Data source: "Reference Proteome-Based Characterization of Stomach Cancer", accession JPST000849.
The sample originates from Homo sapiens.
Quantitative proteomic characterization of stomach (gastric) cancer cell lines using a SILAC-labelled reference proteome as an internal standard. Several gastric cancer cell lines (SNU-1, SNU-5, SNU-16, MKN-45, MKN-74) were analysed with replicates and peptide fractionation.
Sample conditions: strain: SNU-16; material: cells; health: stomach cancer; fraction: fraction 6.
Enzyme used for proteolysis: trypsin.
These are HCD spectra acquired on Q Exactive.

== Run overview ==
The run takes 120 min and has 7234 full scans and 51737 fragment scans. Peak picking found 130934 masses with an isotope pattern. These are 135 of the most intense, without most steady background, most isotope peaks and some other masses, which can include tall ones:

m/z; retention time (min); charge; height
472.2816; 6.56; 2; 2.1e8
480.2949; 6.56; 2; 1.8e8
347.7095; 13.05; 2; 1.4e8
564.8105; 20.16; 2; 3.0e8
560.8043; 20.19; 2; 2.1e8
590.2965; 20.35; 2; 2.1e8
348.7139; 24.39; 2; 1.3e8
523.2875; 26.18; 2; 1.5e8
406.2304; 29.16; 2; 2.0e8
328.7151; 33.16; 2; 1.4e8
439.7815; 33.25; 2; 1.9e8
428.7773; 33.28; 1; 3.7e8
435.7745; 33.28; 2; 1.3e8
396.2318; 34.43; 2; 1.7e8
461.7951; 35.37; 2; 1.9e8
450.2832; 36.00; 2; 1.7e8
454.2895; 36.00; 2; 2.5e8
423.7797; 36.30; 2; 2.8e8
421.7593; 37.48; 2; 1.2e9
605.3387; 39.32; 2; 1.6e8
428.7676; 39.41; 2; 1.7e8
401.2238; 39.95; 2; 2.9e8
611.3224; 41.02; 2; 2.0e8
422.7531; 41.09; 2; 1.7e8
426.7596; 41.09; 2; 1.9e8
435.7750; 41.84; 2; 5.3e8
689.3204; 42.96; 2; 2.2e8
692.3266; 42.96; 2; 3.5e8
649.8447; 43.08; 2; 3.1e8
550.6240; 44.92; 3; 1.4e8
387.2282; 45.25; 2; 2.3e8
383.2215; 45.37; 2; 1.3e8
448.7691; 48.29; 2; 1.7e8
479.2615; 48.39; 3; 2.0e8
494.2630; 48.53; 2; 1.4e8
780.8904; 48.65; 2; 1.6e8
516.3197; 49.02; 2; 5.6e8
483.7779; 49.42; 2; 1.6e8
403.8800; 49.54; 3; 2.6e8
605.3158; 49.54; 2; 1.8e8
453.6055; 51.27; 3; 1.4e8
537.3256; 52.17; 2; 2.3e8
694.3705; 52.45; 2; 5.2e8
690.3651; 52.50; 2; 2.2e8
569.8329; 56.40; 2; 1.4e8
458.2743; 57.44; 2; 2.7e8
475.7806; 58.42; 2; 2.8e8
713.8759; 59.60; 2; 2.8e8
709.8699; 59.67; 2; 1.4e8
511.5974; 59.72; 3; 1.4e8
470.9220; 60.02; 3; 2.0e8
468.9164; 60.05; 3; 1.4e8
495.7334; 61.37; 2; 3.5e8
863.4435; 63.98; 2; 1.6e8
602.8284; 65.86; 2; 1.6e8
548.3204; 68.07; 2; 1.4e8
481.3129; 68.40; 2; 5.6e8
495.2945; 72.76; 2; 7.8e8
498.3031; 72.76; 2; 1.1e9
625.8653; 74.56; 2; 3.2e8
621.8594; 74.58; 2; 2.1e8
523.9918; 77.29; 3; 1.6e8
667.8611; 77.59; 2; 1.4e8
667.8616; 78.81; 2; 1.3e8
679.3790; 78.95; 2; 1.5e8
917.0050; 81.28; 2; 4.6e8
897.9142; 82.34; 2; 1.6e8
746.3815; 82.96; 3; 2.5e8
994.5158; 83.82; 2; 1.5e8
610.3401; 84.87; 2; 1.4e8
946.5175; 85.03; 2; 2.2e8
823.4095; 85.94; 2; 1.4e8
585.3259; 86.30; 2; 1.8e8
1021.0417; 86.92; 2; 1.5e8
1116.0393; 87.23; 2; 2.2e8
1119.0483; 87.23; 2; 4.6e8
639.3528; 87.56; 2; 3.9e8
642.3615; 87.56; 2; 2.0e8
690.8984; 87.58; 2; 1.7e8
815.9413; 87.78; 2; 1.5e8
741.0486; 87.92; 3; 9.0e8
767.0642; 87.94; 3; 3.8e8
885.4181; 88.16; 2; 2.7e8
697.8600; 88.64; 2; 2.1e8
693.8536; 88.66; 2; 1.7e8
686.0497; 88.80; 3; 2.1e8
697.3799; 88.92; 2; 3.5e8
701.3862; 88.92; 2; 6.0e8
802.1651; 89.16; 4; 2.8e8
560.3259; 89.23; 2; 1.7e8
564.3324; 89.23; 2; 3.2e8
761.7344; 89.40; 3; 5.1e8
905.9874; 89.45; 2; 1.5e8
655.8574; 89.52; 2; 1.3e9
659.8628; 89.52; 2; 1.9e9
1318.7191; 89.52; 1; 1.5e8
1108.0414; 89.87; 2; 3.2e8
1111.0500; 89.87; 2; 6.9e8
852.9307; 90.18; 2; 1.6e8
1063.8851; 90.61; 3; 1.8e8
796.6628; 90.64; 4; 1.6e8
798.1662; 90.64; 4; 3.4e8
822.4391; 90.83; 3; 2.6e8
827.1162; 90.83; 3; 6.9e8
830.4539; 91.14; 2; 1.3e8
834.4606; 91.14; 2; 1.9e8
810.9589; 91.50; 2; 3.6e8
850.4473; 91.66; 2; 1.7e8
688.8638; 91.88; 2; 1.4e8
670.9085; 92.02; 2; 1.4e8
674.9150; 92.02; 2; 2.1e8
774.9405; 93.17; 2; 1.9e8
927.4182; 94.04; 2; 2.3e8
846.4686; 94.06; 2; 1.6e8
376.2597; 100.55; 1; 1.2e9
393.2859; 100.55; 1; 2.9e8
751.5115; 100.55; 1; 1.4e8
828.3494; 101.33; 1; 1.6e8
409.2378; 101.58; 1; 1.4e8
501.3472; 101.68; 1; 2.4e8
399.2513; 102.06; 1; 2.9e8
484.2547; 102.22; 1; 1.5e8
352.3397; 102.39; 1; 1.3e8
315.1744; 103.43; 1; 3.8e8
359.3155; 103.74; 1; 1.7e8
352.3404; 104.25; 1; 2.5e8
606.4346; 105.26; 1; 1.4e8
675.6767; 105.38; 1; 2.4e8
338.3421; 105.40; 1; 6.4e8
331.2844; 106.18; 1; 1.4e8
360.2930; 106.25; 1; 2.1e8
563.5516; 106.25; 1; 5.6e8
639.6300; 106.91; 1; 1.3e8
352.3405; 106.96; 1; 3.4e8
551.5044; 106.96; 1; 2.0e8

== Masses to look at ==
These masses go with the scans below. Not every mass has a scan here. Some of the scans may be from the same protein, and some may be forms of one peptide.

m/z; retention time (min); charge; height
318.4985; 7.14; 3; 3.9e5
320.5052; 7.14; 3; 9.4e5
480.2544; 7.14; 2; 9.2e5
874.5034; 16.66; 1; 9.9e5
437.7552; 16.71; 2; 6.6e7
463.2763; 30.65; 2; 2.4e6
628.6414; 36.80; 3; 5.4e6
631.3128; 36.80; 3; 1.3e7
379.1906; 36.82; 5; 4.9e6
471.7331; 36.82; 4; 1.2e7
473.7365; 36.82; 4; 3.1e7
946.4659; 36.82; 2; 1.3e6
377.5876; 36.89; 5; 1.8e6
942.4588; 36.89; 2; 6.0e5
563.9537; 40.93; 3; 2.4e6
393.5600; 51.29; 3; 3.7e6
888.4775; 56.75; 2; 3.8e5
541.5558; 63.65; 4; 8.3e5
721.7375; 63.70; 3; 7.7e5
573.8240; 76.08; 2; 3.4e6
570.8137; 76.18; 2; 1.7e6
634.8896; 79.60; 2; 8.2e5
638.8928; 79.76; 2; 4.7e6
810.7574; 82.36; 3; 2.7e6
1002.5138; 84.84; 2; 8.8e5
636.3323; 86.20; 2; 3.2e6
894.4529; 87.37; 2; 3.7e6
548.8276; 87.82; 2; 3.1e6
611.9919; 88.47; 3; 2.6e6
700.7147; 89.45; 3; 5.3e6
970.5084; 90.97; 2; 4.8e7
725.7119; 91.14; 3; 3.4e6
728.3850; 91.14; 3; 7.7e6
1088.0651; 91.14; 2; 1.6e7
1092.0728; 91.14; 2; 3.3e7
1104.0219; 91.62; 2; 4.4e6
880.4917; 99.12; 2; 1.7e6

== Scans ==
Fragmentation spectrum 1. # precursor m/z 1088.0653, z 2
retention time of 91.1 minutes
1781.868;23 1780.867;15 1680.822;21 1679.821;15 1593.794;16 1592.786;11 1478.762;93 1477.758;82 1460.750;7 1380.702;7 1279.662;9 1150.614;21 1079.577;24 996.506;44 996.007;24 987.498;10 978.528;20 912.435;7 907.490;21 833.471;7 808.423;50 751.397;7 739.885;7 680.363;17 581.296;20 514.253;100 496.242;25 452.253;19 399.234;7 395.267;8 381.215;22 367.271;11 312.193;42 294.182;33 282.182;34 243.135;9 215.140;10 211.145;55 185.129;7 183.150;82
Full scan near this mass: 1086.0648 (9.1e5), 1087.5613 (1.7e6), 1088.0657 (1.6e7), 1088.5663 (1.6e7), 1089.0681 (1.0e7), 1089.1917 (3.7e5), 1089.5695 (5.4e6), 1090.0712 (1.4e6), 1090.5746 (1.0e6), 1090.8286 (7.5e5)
Best hit: LAPITSDPTEATAVGAVEASFK (0.99)
Fragment matches: 183.15 = int. PI-CO; 185.13 = b2+; 211.15 = int. PI; 215.14 = int. IT; 282.18 = b3+; 294.18 = y2+; 312.19 = int. PIT; 367.27 = a4+; 381.22 = y3+; 395.27 = b4+; 452.25 = y4+; 514.25 = int. PITSD; 581.30 = y5+; 680.36 = y6+; 751.40 = y7+; 808.42 = y8+; 907.49 = y9+; 978.53 = y10+; 987.50 = y20-NH3++; 996.01 = y20++; 996.51 = y20++ 13C; 1079.58 = y11+; 1150.61 = y12+; 1279.66 = y13+; 1380.70 = y14+; 1477.76 = y15+; 1478.76 = y15+ 13C; 1592.79 = y16+; 1593.79 = y16+ 13C; 1679.82 = y17+; 1680.82 = y17+ 13C; 1780.87 = y18+; 1781.87 = y18+ 13C

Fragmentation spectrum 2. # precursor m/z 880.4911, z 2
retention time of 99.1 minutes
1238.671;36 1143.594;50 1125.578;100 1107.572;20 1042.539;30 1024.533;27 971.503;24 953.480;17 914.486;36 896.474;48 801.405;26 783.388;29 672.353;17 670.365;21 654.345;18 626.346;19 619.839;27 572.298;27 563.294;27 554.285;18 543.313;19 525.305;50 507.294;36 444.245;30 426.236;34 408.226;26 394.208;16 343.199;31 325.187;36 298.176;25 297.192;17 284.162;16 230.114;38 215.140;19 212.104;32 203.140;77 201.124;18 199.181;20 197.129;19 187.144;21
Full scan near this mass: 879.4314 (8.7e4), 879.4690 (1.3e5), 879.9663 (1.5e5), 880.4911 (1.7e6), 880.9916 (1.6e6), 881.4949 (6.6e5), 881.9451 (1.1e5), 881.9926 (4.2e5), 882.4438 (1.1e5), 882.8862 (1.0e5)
Best hit: AGTLTVEELGATLTSLLA (0.99)
Fragment matches: 187.14 = int. TL-CO; 197.13 = int. TL-H2O; 201.12 = int. TV; 203.14 = y2+; 212.10 = b3-H2O+; 215.14 = int. TL; 230.11 = b3+; 325.19 = b4-H2O+; 343.20 = b4+; 426.24 = b5-H2O+; 444.25 = b5+; 525.31 = b6-H2O+; 543.31 = b6+; 654.35 = b7-H2O+; 672.35 = b7+; 783.39 = b8-H2O+; 801.41 = b8+; 896.47 = b9-H2O+; 914.49 = b9+; 953.48 = b10-H2O+; 971.50 = b10+; 1024.53 = b11-H2O+; 1042.54 = b11+; 1125.58 = b12-H2O+; 1143.59 = b12+; 1238.67 = b13-H2O+

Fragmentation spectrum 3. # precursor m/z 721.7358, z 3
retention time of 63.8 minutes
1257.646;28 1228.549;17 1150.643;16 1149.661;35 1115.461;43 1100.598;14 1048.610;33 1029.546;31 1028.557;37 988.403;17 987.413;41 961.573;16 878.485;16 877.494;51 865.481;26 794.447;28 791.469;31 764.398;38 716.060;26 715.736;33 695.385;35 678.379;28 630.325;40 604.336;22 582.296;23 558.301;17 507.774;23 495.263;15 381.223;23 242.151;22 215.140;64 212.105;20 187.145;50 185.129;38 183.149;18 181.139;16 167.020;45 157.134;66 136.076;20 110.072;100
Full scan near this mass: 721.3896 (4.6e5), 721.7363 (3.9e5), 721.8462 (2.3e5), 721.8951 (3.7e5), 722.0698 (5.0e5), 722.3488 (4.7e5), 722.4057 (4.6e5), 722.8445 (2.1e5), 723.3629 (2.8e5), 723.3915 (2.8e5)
Best hit: R[Label:13C(6)]QVSASELHTSGILGPETLR[Label:13C(6)] (0.90)
Fragment matches: 110.07 = imm. H; 181.14 = y1+; 187.15 = int. TL-CO; 215.14 = int. TL; 507.77 = b9++; 558.30 = b10++; 604.34 = y5-NH3+; 630.33 = b12++; 678.38 = y6+; 715.74 = p-H2O+++; 716.06 = p-NH3+++; 764.40 = b7+; 791.47 = y7+; 877.49 = b8+; 878.49 = y17-H2O++; 961.57 = y9+; 1048.61 = y10+; 1149.66 = y11+

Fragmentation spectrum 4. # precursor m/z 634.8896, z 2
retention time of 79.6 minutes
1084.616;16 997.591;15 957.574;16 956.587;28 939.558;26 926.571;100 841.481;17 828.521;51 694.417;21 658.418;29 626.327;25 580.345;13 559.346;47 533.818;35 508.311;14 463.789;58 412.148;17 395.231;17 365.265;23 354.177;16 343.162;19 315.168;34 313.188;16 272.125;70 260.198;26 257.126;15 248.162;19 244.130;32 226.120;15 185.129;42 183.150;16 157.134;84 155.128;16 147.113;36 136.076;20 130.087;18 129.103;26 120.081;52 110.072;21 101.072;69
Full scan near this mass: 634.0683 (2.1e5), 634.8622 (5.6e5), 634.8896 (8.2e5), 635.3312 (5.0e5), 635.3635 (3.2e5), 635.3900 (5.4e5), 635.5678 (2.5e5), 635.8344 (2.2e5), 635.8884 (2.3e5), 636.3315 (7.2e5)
Best hit: ALQQGLVGLELK (0.90)
Fragment matches: 101.07 = imm. Q; 129.10 = y1-H2O+; 130.09 = y1-NH3+; 147.11 = y1+; 157.13 = a2+; 185.13 = b2+; 260.20 = y2+; 313.19 = b3+; 533.82 = y10-H2O++; 559.35 = y5+; 658.42 = y6+; 828.52 = y8+; 939.56 = y9-NH3+; 956.59 = y9+

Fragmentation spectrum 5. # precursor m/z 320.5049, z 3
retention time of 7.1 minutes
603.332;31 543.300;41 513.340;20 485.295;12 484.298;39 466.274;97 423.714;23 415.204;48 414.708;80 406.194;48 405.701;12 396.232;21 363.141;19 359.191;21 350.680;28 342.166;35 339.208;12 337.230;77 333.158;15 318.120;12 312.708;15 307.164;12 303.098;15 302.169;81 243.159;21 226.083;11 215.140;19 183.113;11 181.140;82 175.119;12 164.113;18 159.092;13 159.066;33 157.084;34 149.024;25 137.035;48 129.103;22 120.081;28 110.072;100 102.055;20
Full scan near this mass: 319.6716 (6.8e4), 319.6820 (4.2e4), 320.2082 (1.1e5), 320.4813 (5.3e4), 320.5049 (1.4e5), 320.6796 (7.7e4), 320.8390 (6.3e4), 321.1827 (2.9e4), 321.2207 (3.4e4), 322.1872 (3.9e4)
Best hit: IENHEGVR[Label:13C(6)] (0.99)
Fragment matches: 102.06 = imm. E; 110.07 = imm. H; 164.11 = y1-NH3+; 181.14 = y1+; 215.14 = a2+; 302.17 = y5++; 337.23 = y3+; 350.68 = y6-NH3++; 359.19 = y6++; 414.71 = y7-H2O++; 415.20 = y7-NH3++; 423.71 = y7++; 466.27 = y4+; 603.33 = y5+

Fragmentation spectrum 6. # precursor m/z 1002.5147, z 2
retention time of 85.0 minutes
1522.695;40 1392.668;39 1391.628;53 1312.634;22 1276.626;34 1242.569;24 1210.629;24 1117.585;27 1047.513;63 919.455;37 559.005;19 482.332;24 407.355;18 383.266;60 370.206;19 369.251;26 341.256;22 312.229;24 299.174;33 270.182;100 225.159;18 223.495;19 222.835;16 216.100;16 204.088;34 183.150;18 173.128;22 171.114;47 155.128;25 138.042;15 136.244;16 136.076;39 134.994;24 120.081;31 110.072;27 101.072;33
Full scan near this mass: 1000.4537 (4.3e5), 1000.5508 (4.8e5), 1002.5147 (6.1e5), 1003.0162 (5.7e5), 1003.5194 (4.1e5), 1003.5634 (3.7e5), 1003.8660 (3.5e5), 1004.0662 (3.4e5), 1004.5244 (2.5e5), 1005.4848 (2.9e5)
Best hit: VAVVLMDTQGAFDSQSTVK[Label:13C(6)15N(2)] (0.99)
Fragment matches: 101.07 = imm. Q; 120.08 = imm. F; 155.13 = y1+; 171.11 = b2+; 216.10 = int. SQ; 270.18 = b3+; 312.23 = int. VVL; 341.26 = a4+; 369.25 = b4+; 383.27 = int. AVVL; 482.33 = b5+; 919.46 = y8+; 1047.51 = y10+; 1276.63 = y12+; 1391.63 = y13+; 1522.70 = y14+

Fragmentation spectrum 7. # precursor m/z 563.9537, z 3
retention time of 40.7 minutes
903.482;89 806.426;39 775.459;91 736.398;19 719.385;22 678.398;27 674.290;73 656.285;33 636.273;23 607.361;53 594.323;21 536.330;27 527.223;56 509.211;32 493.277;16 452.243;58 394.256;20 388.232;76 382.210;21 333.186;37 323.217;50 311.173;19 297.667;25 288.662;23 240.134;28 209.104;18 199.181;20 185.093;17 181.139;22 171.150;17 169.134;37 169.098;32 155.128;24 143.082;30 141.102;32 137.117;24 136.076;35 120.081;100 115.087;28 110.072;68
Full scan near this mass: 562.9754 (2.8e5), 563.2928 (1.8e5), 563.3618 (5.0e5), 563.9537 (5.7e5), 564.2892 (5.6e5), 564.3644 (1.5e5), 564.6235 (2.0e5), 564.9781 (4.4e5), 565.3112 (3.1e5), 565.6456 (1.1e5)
Best hit: HASSGSFLPSANEHLK[Label:13C(6)15N(2)] (0.90)
Fragment matches: 110.07 = imm. H; 120.08 = imm. F; 137.12 = y1-H2O+; 155.13 = y1+; 185.09 = int. PS; 209.10 = b2+; 452.24 = y8++; 509.21 = b6-H2O+; 527.22 = b6+; 636.27 = int. PSANEH; 656.29 = b7-H2O+; 674.29 = b7+; 806.43 = y7+; 903.48 = y8+

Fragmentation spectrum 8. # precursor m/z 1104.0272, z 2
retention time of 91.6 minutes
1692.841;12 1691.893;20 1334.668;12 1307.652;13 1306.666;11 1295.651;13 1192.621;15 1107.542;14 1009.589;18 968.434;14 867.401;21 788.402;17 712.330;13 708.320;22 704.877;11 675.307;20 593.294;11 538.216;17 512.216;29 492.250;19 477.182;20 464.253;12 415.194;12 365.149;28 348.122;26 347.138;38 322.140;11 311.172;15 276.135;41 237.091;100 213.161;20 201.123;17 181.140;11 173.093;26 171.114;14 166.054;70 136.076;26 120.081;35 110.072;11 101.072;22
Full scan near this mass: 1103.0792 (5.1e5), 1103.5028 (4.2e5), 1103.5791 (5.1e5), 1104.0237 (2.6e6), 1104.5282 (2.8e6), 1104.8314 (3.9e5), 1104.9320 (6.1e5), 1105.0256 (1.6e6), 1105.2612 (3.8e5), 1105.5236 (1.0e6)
Best hit: AVTGYTDPYTGQQISLFQAM[Oxidation] (0.99)
Fragment matches: 101.07 = imm. Q; 120.08 = imm. F; 136.08 = imm. Y; 166.05 = y1+; 171.11 = b2+; 173.09 = y2-CH4SO+; 201.12 = int. VT; 237.09 = y2+; 276.14 = int. FQ; 311.17 = b4-H2O+; 322.14 = int. TGY; 347.14 = y3-H2O+; 348.12 = y3-NH3+; 365.15 = y3+; 415.19 = int. TGQQ; 464.25 = a5+; 492.25 = b5+; 512.22 = y4+; 593.29 = b6+; 675.31 = int. PYTGQQ; 708.32 = b7+; 712.33 = y6+; 968.43 = b9+

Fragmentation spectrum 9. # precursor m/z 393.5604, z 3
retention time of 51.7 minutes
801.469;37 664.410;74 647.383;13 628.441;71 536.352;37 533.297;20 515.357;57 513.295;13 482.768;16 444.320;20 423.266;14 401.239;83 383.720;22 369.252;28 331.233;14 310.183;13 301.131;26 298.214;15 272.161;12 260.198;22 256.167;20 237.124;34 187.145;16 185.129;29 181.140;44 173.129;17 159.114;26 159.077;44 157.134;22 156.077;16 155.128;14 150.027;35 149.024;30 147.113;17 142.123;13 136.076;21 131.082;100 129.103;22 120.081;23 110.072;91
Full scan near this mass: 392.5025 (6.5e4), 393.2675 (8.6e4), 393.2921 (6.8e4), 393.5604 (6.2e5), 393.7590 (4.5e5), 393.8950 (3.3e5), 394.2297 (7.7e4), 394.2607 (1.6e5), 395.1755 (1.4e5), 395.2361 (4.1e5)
Best hit: LTYHQLLER[Label:13C(6)] (0.99)
Fragment matches: 110.07 = imm. H; 136.08 = imm. Y; 181.14 = y1+; 187.15 = a2+; 310.18 = y2+; 401.24 = y6++; 423.27 = y3+; 482.77 = y7++; 533.30 = y8++; 536.35 = y4+; 647.38 = y5-NH3+; 664.41 = y5+; 801.47 = y6+

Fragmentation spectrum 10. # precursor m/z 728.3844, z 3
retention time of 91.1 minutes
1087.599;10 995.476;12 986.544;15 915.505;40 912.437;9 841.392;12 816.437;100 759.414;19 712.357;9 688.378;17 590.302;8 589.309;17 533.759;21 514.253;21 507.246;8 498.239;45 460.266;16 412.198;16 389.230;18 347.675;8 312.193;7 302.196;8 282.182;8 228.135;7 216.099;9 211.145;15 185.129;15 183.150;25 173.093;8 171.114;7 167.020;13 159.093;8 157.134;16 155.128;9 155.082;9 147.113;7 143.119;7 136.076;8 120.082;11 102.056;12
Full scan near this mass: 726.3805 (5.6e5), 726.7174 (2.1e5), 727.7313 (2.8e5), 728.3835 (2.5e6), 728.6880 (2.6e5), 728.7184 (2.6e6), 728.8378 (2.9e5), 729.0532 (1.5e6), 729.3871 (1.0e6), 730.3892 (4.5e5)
Relative to scan 1, the neutral mass is about 8.02 Da heavier. The peaks in common include that scan's b2+ and b3+. Shifted by that mass: scan 1's y2+ to 302.20, y3+ to 389.23, y4+ to 460.27, y5+ to 589.31, y6+ to 688.38.
Best hit: LAPITSDPTEATAVGAVEASFK[Label:13C(6)15N(2)] (0.99)
Fragment matches: 102.06 = imm. E; 120.08 = imm. F; 143.12 = int. AV-CO; 155.08 = int. AT-H2O; 155.13 = y1+; 157.13 = a2+; 171.11 = int. AV; 173.09 = int. AT; 183.15 = int. PI-CO; 185.13 = b2+; 211.15 = int. PI; 228.14 = int. AVG; 282.18 = b3+; 302.20 = y2+; 312.19 = int. PIT; 389.23 = y3+; 460.27 = y4+; 514.25 = int. PITSD; 589.31 = y5+; 688.38 = y6+; 759.41 = y7+; 816.44 = y8+; 915.51 = y9+; 986.54 = y10+; 1087.60 = y11+

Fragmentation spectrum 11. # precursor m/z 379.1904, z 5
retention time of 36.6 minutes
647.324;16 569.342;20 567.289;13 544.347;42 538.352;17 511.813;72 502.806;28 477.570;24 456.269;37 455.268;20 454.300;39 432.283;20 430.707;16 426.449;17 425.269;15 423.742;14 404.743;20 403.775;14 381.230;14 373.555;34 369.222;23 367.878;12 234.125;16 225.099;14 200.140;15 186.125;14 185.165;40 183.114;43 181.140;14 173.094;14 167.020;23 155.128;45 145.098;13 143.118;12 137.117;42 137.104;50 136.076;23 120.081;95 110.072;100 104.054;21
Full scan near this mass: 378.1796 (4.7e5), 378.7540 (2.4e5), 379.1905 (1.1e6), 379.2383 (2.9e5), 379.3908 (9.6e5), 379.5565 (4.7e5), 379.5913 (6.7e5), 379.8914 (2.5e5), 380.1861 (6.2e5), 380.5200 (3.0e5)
Best hit: LNFSHGTHEYHAETIK[Label:13C(6)15N(2)] (0.35); or something unlisted (0.65)
Fragment matches: 110.07 = imm. H; 120.08 = imm. F; 136.08 = imm. Y; 137.12 = y1-H2O+; 155.13 = y1+; 200.14 = a2+; 477.57 = y12+++; 569.34 = y5+; 647.32 = y11++

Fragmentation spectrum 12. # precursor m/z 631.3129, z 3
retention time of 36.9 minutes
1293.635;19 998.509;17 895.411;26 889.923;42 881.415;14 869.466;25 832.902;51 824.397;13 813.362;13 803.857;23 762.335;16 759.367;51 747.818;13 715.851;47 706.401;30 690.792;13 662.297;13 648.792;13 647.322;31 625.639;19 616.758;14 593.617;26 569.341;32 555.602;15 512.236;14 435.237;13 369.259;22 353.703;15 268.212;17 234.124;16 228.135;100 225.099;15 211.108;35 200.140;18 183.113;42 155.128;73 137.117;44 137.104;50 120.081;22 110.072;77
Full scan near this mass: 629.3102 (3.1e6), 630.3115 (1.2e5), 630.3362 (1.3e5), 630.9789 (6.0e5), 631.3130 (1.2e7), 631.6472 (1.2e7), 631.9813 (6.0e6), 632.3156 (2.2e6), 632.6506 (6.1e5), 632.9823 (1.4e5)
Best hit: LNFSHGTHEYHAETIK[Label:13C(6)15N(2)] (0.99)
Fragment matches: 110.07 = imm. H; 120.08 = imm. F; 137.12 = y1-H2O+; 155.13 = y1+; 200.14 = a2+; 211.11 = b2-NH3+; 225.10 = int. SH; 228.14 = b2+; 268.21 = y2+; 353.70 = y6++; 369.26 = y3+; 435.24 = y7++; 512.24 = b9++; 555.60 = y14+++; 569.34 = y5+; 593.62 = y15+++; 625.64 = p-NH3+++; 647.32 = y11++; 662.30 = b11++; 706.40 = y6+; 715.85 = y12++; 759.37 = y13++; 762.34 = b13++; 803.86 = b14-H2O++; 824.40 = y14-NH3++; 832.90 = y14++; 869.47 = y7+; 881.42 = y15-NH3++; 889.92 = y15++; 998.51 = y8+; 1293.64 = y11+

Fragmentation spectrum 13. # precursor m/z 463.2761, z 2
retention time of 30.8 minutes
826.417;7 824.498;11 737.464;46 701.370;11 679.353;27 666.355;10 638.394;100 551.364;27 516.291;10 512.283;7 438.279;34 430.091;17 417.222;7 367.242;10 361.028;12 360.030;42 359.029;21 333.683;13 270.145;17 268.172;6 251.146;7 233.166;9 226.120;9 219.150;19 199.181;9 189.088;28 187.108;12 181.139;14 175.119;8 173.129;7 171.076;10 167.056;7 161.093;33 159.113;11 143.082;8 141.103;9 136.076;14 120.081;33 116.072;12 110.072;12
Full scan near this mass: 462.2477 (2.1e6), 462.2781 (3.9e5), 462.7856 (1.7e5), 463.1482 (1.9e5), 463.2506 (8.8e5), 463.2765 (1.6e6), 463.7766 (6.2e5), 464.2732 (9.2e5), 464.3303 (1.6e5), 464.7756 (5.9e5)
Best hit: TSVSLAVSR[Label:13C(6)] (0.99)
Fragment matches: 159.11 = int. SV-CO; 161.09 = a2+; 171.08 = b2-H2O+; 181.14 = y1+; 187.11 = int. SV; 189.09 = b2+; 251.15 = y2-NH3+; 268.17 = y2+; 270.15 = b3-H2O+; 367.24 = y3+; 438.28 = y4+; 551.36 = y5+; 638.39 = y6+; 737.46 = y7+; 824.50 = y8+

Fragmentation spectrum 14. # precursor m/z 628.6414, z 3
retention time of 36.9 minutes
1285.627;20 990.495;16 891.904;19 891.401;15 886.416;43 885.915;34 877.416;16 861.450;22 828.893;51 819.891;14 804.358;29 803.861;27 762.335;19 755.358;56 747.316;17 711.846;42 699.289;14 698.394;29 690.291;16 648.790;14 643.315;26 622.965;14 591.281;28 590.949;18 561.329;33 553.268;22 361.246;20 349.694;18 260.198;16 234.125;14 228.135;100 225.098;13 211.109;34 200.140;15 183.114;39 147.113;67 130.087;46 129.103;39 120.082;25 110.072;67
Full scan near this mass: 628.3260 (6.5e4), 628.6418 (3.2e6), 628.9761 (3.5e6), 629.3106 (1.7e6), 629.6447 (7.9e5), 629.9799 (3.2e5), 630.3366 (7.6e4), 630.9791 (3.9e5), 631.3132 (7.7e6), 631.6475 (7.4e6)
Against scan 12, the neutral mass is about 8.01 Da lighter. Shared peaks include scan 12's b2+ and b13++. Moved by the same mass: that scan's y1+ to 147.11, y2+ to 260.20, y3+ to 361.25, y5+ to 561.33, y6+ to 698.39.
Best hit: LNFSHGTHEYHAETIK (0.99)
Fragment matches: 110.07 = imm. H; 120.08 = imm. F; 129.10 = y1-H2O+; 130.09 = y1-NH3+; 147.11 = y1+; 200.14 = a2+; 211.11 = b2-NH3+; 225.10 = int. SH; 228.14 = b2+; 260.20 = y2+; 349.69 = y6++; 361.25 = y3+; 561.33 = y5+; 590.95 = y15+++; 591.28 = y15+++ 13C; 622.97 = p-NH3+++; 643.32 = y11++; 698.39 = y6+; 711.85 = y12++; 755.36 = y13++; 762.34 = b13++; 803.86 = b14-H2O++; 804.36 = b14-NH3++; 819.89 = y14-H2O++; 828.89 = y14++; 861.45 = y7+; 885.92 = y15++; 886.42 = y15++ 13C; 990.50 = y8+; 1285.63 = y11+

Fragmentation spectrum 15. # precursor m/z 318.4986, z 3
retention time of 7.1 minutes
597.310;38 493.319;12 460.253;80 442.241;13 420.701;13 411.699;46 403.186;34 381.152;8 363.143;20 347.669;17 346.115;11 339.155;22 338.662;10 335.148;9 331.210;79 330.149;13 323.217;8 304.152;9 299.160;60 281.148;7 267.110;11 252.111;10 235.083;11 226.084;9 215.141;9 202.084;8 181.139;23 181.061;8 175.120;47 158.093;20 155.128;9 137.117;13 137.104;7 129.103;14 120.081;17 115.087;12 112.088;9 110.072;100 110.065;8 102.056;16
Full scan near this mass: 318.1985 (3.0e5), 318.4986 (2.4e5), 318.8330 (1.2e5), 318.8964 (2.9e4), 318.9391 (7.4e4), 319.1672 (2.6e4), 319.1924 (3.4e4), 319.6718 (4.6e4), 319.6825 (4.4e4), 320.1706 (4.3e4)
Relative to scan 5, this peptide measures about 6.02 Da lighter. Moved by the same mass, divided by the ion's charge: that scan's y1+ to 175.12, y3+ to 331.21, y4+ to 460.25, y5+ to 597.31, y5++ to 299.16.
Best hit: IENHEGVR (0.99)
Fragment matches: 102.06 = imm. E; 110.07 = imm. H; 112.09 = imm. R-NH3; 158.09 = y1-NH3+; 175.12 = y1+; 215.14 = a2+; 252.11 = int. NH; 267.11 = int. HE; 299.16 = y5++; 331.21 = y3+; 347.67 = y6-NH3++; 363.14 = int. ENH-H2O; 381.15 = int. ENH; 411.70 = y7-H2O++; 420.70 = y7++; 442.24 = y4-H2O+; 460.25 = y4+; 597.31 = y5+

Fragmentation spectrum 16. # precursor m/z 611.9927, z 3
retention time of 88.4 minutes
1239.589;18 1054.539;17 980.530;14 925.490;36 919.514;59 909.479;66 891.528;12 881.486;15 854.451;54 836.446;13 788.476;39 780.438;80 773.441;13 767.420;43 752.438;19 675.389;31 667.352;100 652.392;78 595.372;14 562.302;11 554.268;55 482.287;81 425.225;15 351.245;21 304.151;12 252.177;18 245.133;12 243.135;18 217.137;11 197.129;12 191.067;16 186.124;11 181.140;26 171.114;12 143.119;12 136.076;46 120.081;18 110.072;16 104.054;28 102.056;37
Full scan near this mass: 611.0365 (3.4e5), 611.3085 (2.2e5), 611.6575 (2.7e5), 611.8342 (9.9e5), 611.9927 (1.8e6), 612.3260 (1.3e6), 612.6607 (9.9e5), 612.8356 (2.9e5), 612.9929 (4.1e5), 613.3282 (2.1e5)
Best hit: R[Label:13C(6)]FDEILEASDGIMVAR[Label:13C(6)] (0.99)
Fragment matches: 102.06 = imm. E; 104.05 = imm. M; 120.08 = imm. F; 143.12 = int. GI-CO; 171.11 = int. GI; 181.14 = y1+; 217.14 = int. IM-CO; 243.14 = int. EI; 245.13 = int. IM; 252.18 = y2+; 351.25 = y3+; 425.23 = b3+; 482.29 = y4+; 554.27 = b4+; 595.37 = y5+; 652.39 = y6+; 667.35 = b5+; 752.44 = a6+; 767.42 = y7+; 780.44 = b6+; 836.45 = y8-H2O+; 854.45 = y8+; 881.49 = a7+; 909.48 = b7+; 925.49 = y9+; 1054.54 = y10+; 1239.59 = b11+

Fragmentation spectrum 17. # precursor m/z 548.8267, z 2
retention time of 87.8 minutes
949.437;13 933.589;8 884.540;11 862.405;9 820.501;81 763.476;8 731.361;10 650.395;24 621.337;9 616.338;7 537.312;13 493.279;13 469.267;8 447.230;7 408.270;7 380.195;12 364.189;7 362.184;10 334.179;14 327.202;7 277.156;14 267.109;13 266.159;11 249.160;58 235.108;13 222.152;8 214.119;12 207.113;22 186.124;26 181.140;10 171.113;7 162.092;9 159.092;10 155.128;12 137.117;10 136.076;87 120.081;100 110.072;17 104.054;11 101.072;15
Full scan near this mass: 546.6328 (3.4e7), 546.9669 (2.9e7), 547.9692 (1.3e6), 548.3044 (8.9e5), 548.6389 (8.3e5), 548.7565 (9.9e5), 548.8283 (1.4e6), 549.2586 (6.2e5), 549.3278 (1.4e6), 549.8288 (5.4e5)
Best hit: YLGLLENLR[Label:13C(6)] (0.99)
Fragment matches: 136.08 = imm. Y; 171.11 = int. LG; 181.14 = y1+; 249.16 = a2+; 277.16 = b2+; 334.18 = b3+; 408.27 = y3+; 537.31 = y4+; 650.40 = y5+; 763.48 = y6+; 820.50 = y7+; 933.59 = y8+

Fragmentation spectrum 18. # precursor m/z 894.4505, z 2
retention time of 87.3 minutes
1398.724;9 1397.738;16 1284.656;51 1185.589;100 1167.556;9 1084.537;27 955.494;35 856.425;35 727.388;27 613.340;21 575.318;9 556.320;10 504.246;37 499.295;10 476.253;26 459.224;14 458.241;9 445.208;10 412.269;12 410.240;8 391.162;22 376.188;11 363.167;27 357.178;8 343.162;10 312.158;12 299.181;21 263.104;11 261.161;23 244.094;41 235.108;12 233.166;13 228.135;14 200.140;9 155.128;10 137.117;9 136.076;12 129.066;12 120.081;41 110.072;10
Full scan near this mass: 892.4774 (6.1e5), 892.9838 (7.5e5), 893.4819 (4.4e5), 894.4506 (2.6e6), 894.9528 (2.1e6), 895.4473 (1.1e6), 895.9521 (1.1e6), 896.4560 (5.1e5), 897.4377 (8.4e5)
Best hit: GADFLVTEVENGGSLGSK[Label:13C(6)15N(2)] (0.99)
Fragment matches: 120.08 = imm. F; 129.07 = b2+; 137.12 = y1-H2O+; 155.13 = y1+; 233.17 = int. FL-CO; 235.11 = int. DF-CO; 244.09 = b3+; 261.16 = int. FL; 263.10 = int. DF; 299.18 = y3+; 343.16 = int. VEN; 363.17 = a4+; 376.19 = int. DFL; 391.16 = b4+; 412.27 = y4+; 476.25 = a5+; 499.30 = y5+; 504.25 = b5+; 556.32 = y6+; 613.34 = y7+; 727.39 = y8+; 856.43 = y9+; 955.49 = y10+; 1084.54 = y11+; 1185.59 = y12+; 1284.66 = y13+; 1397.74 = y14+

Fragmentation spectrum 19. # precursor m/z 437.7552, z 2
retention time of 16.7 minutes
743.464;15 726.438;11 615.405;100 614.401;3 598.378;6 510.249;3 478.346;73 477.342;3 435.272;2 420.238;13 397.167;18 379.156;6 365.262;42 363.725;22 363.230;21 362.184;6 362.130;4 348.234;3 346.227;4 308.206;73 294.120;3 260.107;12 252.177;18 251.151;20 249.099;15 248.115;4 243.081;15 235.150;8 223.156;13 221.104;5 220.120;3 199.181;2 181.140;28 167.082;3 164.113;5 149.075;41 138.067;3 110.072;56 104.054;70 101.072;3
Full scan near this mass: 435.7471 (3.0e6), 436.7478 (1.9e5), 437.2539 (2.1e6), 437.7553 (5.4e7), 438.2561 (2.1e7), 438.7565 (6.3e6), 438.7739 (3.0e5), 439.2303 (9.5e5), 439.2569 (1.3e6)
Best hit: MQHLIAR[Label:13C(6)] (0.99)
Fragment matches: 101.07 = imm. Q; 104.05 = imm. M; 110.07 = imm. H; 164.11 = y1-NH3+; 181.14 = y1+; 223.16 = int. HL-CO; 235.15 = y2-NH3+; 243.08 = b2-NH3+; 251.15 = int. HL; 252.18 = y2+; 260.11 = b2+; 308.21 = y5++; 348.23 = y3-NH3+; 363.73 = y6-NH3++; 365.26 = y3+; 379.16 = b3-H2O+; 397.17 = b3+; 435.27 = int. HLIA; 478.35 = y4+; 510.25 = b4+; 598.38 = y5-NH3+; 615.41 = y5+; 726.44 = y6-NH3+; 743.46 = y6+

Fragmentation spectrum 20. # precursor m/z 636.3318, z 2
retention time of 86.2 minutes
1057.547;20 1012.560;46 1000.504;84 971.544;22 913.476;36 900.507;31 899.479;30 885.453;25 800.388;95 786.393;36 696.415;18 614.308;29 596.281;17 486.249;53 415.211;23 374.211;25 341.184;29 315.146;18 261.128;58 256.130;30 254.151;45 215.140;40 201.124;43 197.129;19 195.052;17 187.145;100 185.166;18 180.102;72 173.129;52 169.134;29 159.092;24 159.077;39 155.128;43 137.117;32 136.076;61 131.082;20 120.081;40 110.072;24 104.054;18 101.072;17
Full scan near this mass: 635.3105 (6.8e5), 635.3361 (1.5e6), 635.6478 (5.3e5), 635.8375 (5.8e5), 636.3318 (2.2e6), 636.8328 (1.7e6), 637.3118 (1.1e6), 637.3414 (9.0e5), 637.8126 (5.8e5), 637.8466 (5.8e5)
Best hit: ASLSLWQAMEK[Label:13C(6)15N(2)] (0.99)
Fragment matches: 101.07 = imm. Q; 104.05 = imm. M; 131.08 = a2+; 137.12 = y1-H2O+; 155.13 = y1+; 159.08 = b2+; 159.09 = imm. W; 254.15 = b3-H2O+; 341.18 = b4-H2O+; 415.21 = y3+; 486.25 = y4+; 614.31 = y5+; 800.39 = y6+; 913.48 = y7+; 1000.50 = y8+

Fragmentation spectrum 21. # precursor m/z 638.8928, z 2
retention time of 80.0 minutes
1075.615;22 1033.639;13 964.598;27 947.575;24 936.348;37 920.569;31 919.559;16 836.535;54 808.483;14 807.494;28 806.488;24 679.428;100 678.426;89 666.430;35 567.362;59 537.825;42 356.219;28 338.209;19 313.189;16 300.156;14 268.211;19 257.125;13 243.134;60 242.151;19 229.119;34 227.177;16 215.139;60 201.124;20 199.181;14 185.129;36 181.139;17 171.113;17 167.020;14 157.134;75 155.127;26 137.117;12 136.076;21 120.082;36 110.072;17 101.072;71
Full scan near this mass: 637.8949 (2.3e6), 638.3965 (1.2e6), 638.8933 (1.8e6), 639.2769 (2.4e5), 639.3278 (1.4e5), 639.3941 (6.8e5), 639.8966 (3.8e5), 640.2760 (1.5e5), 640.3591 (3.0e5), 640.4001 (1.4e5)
Relative to scan 4, this peptide measures about 8.01 Da heavier. The peaks in common include scan 4's b2+ and b3+. Shifted by that mass: scan 4's y2+ to 268.21, y5+ to 567.36, y6+ to 666.43, y8+ to 836.54, y9+ to 964.60.
Best hit: ALQQGLVGLELK[Label:13C(6)15N(2)] (0.99)
Fragment matches: 101.07 = imm. Q; 137.12 = y1-H2O+; 155.13 = y1+; 157.13 = a2+; 185.13 = b2+; 268.21 = y2+; 300.16 = int. GLE; 313.19 = b3+; 338.21 = int. LEL-H2O; 356.22 = int. LEL; 537.83 = y10-H2O++; 567.36 = y5+; 666.43 = y6+; 836.54 = y8+; 947.58 = y9-NH3+; 964.60 = y9+

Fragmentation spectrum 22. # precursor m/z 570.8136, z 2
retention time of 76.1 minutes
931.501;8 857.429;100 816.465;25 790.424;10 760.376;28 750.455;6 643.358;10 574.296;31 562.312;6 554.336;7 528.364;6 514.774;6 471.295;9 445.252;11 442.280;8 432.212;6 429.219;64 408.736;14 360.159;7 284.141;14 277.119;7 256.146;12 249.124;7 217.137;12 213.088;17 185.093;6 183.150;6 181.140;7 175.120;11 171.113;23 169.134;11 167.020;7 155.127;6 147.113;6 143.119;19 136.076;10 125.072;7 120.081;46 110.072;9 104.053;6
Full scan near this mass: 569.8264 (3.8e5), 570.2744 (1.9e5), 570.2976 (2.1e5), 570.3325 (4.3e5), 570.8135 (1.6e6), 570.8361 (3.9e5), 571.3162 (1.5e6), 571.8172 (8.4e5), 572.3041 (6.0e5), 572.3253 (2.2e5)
Best hit: GLIPWEQAAR (0.99)
Fragment matches: 143.12 = a2+; 171.11 = b2+; 175.12 = y1+; 256.15 = int. PW-CO; 284.14 = int. PW; 429.22 = y7++; 445.25 = y4+; 574.30 = y5+; 760.38 = y6+; 857.43 = y7+

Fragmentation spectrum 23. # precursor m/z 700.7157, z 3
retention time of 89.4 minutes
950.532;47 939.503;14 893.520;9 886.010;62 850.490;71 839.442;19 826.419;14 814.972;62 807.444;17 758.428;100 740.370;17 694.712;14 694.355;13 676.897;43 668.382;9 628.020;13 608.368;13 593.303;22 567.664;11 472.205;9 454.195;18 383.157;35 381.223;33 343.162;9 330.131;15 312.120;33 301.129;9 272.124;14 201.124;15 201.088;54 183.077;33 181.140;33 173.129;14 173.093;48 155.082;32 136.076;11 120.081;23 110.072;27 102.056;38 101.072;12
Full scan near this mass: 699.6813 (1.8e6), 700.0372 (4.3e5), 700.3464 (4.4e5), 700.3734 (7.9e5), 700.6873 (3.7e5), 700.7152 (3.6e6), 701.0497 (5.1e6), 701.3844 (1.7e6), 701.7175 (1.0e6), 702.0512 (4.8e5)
Best hit: EAEAAIYHLQLFEELR[Label:13C(6)]R[Label:13C(6)] (0.99)
Fragment matches: 101.07 = imm. Q; 102.06 = a1+; 110.07 = imm. H; 120.08 = imm. F; 136.08 = imm. Y; 173.09 = a2+; 181.14 = y1+; 183.08 = b2-H2O+; 201.09 = b2+; 272.12 = int. AEA; 301.13 = int. YH; 312.12 = b3-H2O+; 330.13 = b3+; 343.16 = int. AEAA; 383.16 = b4-H2O+; 454.20 = b5-H2O+; 472.21 = b5+; 608.37 = y9++; 668.38 = y10-NH3++; 676.90 = y10++; 694.71 = p-H2O+++; 758.43 = y11++; 814.97 = y12++; 850.49 = y13++; 886.01 = y14++; 950.53 = y15++

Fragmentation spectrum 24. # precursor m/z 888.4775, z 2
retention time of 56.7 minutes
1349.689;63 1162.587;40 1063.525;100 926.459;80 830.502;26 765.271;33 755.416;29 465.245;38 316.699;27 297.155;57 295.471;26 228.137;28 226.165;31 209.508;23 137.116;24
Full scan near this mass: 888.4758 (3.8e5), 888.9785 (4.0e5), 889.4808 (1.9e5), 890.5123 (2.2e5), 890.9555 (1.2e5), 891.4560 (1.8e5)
Best hit: AGVSISVVHGNLSEEAAK[Label:13C(6)15N(2)] (0.90)
Fragment matches: 137.12 = y1-H2O+; 226.17 = y2+; 228.14 = b3+; 297.16 = b4-H2O+; 755.42 = y7+; 926.46 = y9+; 1063.53 = y10+; 1162.59 = y11+

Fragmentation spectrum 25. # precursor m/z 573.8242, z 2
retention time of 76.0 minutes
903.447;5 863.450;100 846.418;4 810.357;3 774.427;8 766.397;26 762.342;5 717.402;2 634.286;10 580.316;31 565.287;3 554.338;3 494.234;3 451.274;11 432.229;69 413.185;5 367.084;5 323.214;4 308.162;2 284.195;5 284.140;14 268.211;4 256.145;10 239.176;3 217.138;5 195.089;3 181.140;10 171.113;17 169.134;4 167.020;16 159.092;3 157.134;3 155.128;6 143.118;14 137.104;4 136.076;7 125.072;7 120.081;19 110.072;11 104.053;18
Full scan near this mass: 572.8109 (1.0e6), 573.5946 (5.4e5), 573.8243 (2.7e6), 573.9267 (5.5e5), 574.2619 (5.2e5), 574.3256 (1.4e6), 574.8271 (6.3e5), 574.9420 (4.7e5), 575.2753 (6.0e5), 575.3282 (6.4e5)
Compared with scan 22, this peptide measures about 6.02 Da heavier. Shared peaks include scan 22's b2+. Moved by the same mass: scan 22's y1+ to 181.14, y4+ to 451.27, y5+ to 580.32, y6+ to 766.40, y7+ to 863.45.
Best hit: GLIPWEQAAR[Label:13C(6)] (0.99)
Fragment matches: 143.12 = a2+; 159.09 = imm. W; 171.11 = b2+; 181.14 = y1+; 256.15 = int. PW-CO; 284.14 = int. PW; 284.20 = b3+; 323.21 = y3+; 413.19 = int. PWE; 432.23 = y7++; 451.27 = y4+; 580.32 = y5+; 766.40 = y6+; 846.42 = y7-NH3+; 863.45 = y7+

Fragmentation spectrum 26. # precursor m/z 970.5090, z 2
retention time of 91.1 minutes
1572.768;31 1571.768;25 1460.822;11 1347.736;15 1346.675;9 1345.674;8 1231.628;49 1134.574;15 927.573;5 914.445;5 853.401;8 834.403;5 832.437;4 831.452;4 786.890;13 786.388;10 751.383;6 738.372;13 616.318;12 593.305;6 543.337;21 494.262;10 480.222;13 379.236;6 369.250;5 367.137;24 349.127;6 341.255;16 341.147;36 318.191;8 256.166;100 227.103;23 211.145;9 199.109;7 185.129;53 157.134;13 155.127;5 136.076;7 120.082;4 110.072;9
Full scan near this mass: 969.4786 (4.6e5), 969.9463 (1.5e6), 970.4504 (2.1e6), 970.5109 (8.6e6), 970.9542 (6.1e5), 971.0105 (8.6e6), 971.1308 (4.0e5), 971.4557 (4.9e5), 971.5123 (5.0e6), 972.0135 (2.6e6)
Best hit: LAALPENPPAIDWAYYK[Label:13C(6)15N(2)] (0.99)
Fragment matches: 136.08 = imm. Y; 155.13 = y1+; 157.13 = a2+; 185.13 = b2+; 199.11 = int. PE-CO; 211.15 = int. LP; 227.10 = int. PE; 256.17 = b3+; 318.19 = y2+; 341.15 = int. PEN; 341.26 = a4+; 369.25 = b4+; 379.24 = int. PPAI; 494.26 = int. PPAID; 616.32 = y10++; 738.37 = y5+; 786.39 = y13++; 786.89 = y13++ 13C; 853.40 = y6+; 1134.57 = y9+; 1231.63 = y10+; 1345.67 = y11+; 1346.68 = y11+ 13C; 1571.77 = y13+; 1572.77 = y13+ 13C

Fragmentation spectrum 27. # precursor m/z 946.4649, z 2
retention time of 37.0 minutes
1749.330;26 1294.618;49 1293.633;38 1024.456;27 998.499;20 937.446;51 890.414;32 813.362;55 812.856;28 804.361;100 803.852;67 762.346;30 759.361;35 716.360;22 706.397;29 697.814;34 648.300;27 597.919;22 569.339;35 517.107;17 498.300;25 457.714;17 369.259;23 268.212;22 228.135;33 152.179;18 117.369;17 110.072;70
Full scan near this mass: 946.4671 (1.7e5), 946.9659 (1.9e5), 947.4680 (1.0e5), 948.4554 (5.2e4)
Same neutral mass as scan 12, at another charge and at about the same time. Recurring here: that scan's b13++, y2+, y3+, y5+, y6+, y8+, y11+ and y13++.
Best hit: LNFSHGTHEYHAETIK[Label:13C(6)15N(2)] (0.99)
Fragment matches: 110.07 = imm. H; 228.14 = b2+; 268.21 = y2+; 369.26 = y3+; 498.30 = y4+; 569.34 = y5+; 697.81 = b12++; 706.40 = y6+; 759.36 = y13++; 762.35 = b13++; 803.85 = b14-H2O++; 804.36 = b14-NH3++; 812.86 = b14++; 813.36 = b14++ 13C; 937.45 = p-H2O++; 998.50 = y8+; 1293.63 = y11+

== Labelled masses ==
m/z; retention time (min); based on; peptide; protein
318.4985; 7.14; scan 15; IENHEGVR; PKM
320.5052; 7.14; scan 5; IENHEGVR[Label:13C(6)]; PKM
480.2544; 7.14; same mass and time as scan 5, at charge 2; IENHEGVR[Label:13C(6)]; PKM
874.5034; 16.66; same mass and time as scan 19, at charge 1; MQHLIAR[Label:13C(6)]; PKM
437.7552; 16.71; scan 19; MQHLIAR[Label:13C(6)]; PKM
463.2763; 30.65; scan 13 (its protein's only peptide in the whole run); TSVSLAVSR[Label:13C(6)]; AP2A2 (rests on one peptide)
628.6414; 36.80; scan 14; LNFSHGTHEYHAETIK; PKM
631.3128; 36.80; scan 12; LNFSHGTHEYHAETIK[Label:13C(6)15N(2)]; PKM
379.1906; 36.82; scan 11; LNFSHGTHEYHAETIK[Label:13C(6)15N(2)] (only a guess); PKM, if the peptide is right
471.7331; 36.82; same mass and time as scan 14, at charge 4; LNFSHGTHEYHAETIK; PKM
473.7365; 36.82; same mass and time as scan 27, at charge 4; LNFSHGTHEYHAETIK[Label:13C(6)15N(2)]; PKM
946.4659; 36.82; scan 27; LNFSHGTHEYHAETIK[Label:13C(6)15N(2)]; PKM
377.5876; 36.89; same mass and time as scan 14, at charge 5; LNFSHGTHEYHAETIK; PKM
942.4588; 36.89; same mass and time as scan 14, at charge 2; LNFSHGTHEYHAETIK; PKM
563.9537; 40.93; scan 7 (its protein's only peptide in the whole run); HASSGSFLPSANEHLK[Label:13C(6)15N(2)]; GLRX3 (rests on one peptide)
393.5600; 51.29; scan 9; LTYHQLLER[Label:13C(6)]; EPPK1
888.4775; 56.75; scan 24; AGVSISVVHGNLSEEAAK[Label:13C(6)15N(2)]; CPOX
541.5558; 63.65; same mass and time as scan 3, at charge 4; R[Label:13C(6)]QVSASELHTSGILGPETLR[Label:13C(6)]; EPPK1
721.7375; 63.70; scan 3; R[Label:13C(6)]QVSASELHTSGILGPETLR[Label:13C(6)]; EPPK1
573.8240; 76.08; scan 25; GLIPWEQAAR[Label:13C(6)]; EPPK1
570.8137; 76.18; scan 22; GLIPWEQAAR; EPPK1
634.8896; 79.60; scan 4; ALQQGLVGLELK; EPPK1
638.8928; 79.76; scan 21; ALQQGLVGLELK[Label:13C(6)15N(2)]; EPPK1
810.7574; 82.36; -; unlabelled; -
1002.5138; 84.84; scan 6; VAVVLMDTQGAFDSQSTVK[Label:13C(6)15N(2)]; ATL3
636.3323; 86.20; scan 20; ASLSLWQAMEK[Label:13C(6)15N(2)]; EPPK1
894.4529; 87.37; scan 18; GADFLVTEVENGGSLGSK[Label:13C(6)15N(2)]; PKM
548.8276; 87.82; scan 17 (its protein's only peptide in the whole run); YLGLLENLR[Label:13C(6)]; MYO1C (rests on one peptide)
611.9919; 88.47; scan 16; R[Label:13C(6)]FDEILEASDGIMVAR[Label:13C(6)]; PKM
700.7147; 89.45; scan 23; EAEAAIYHLQLFEELR[Label:13C(6)]R[Label:13C(6)]; PKM
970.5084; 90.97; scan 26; LAALPENPPAIDWAYYK[Label:13C(6)15N(2)]; ATP5PD
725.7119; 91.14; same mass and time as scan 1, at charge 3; LAPITSDPTEATAVGAVEASFK; PKM
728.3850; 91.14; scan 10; LAPITSDPTEATAVGAVEASFK[Label:13C(6)15N(2)]; PKM
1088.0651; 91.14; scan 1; LAPITSDPTEATAVGAVEASFK; PKM
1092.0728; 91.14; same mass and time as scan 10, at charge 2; LAPITSDPTEATAVGAVEASFK[Label:13C(6)15N(2)]; PKM
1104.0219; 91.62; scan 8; AVTGYTDPYTGQQISLFQAM[Oxidation]; EPPK1
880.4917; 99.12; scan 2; AGTLTVEELGATLTSLLA; EPPK1

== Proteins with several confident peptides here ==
- Scans 1, 5, 10, 12, 14, 15, 16, 18, 19, 23 and 27: 7 peptides of Pyruvate kinase PKM (PKM, P14618). These scans cover residues 74-89, 189-206, 271-294 and 377-422 of its 531 residues. Scan 11 may belong here too.
- Scans 2, 3, 4, 8, 9, 20, 21, 22 and 25: 7 peptides of Epiplakin (EPPK1, P58107). These scans cover residues 98-109, 209-217, 687-706, 1029-1038, 1334-1344, 2477-2494 and 2715-2734 of its 5088 residues.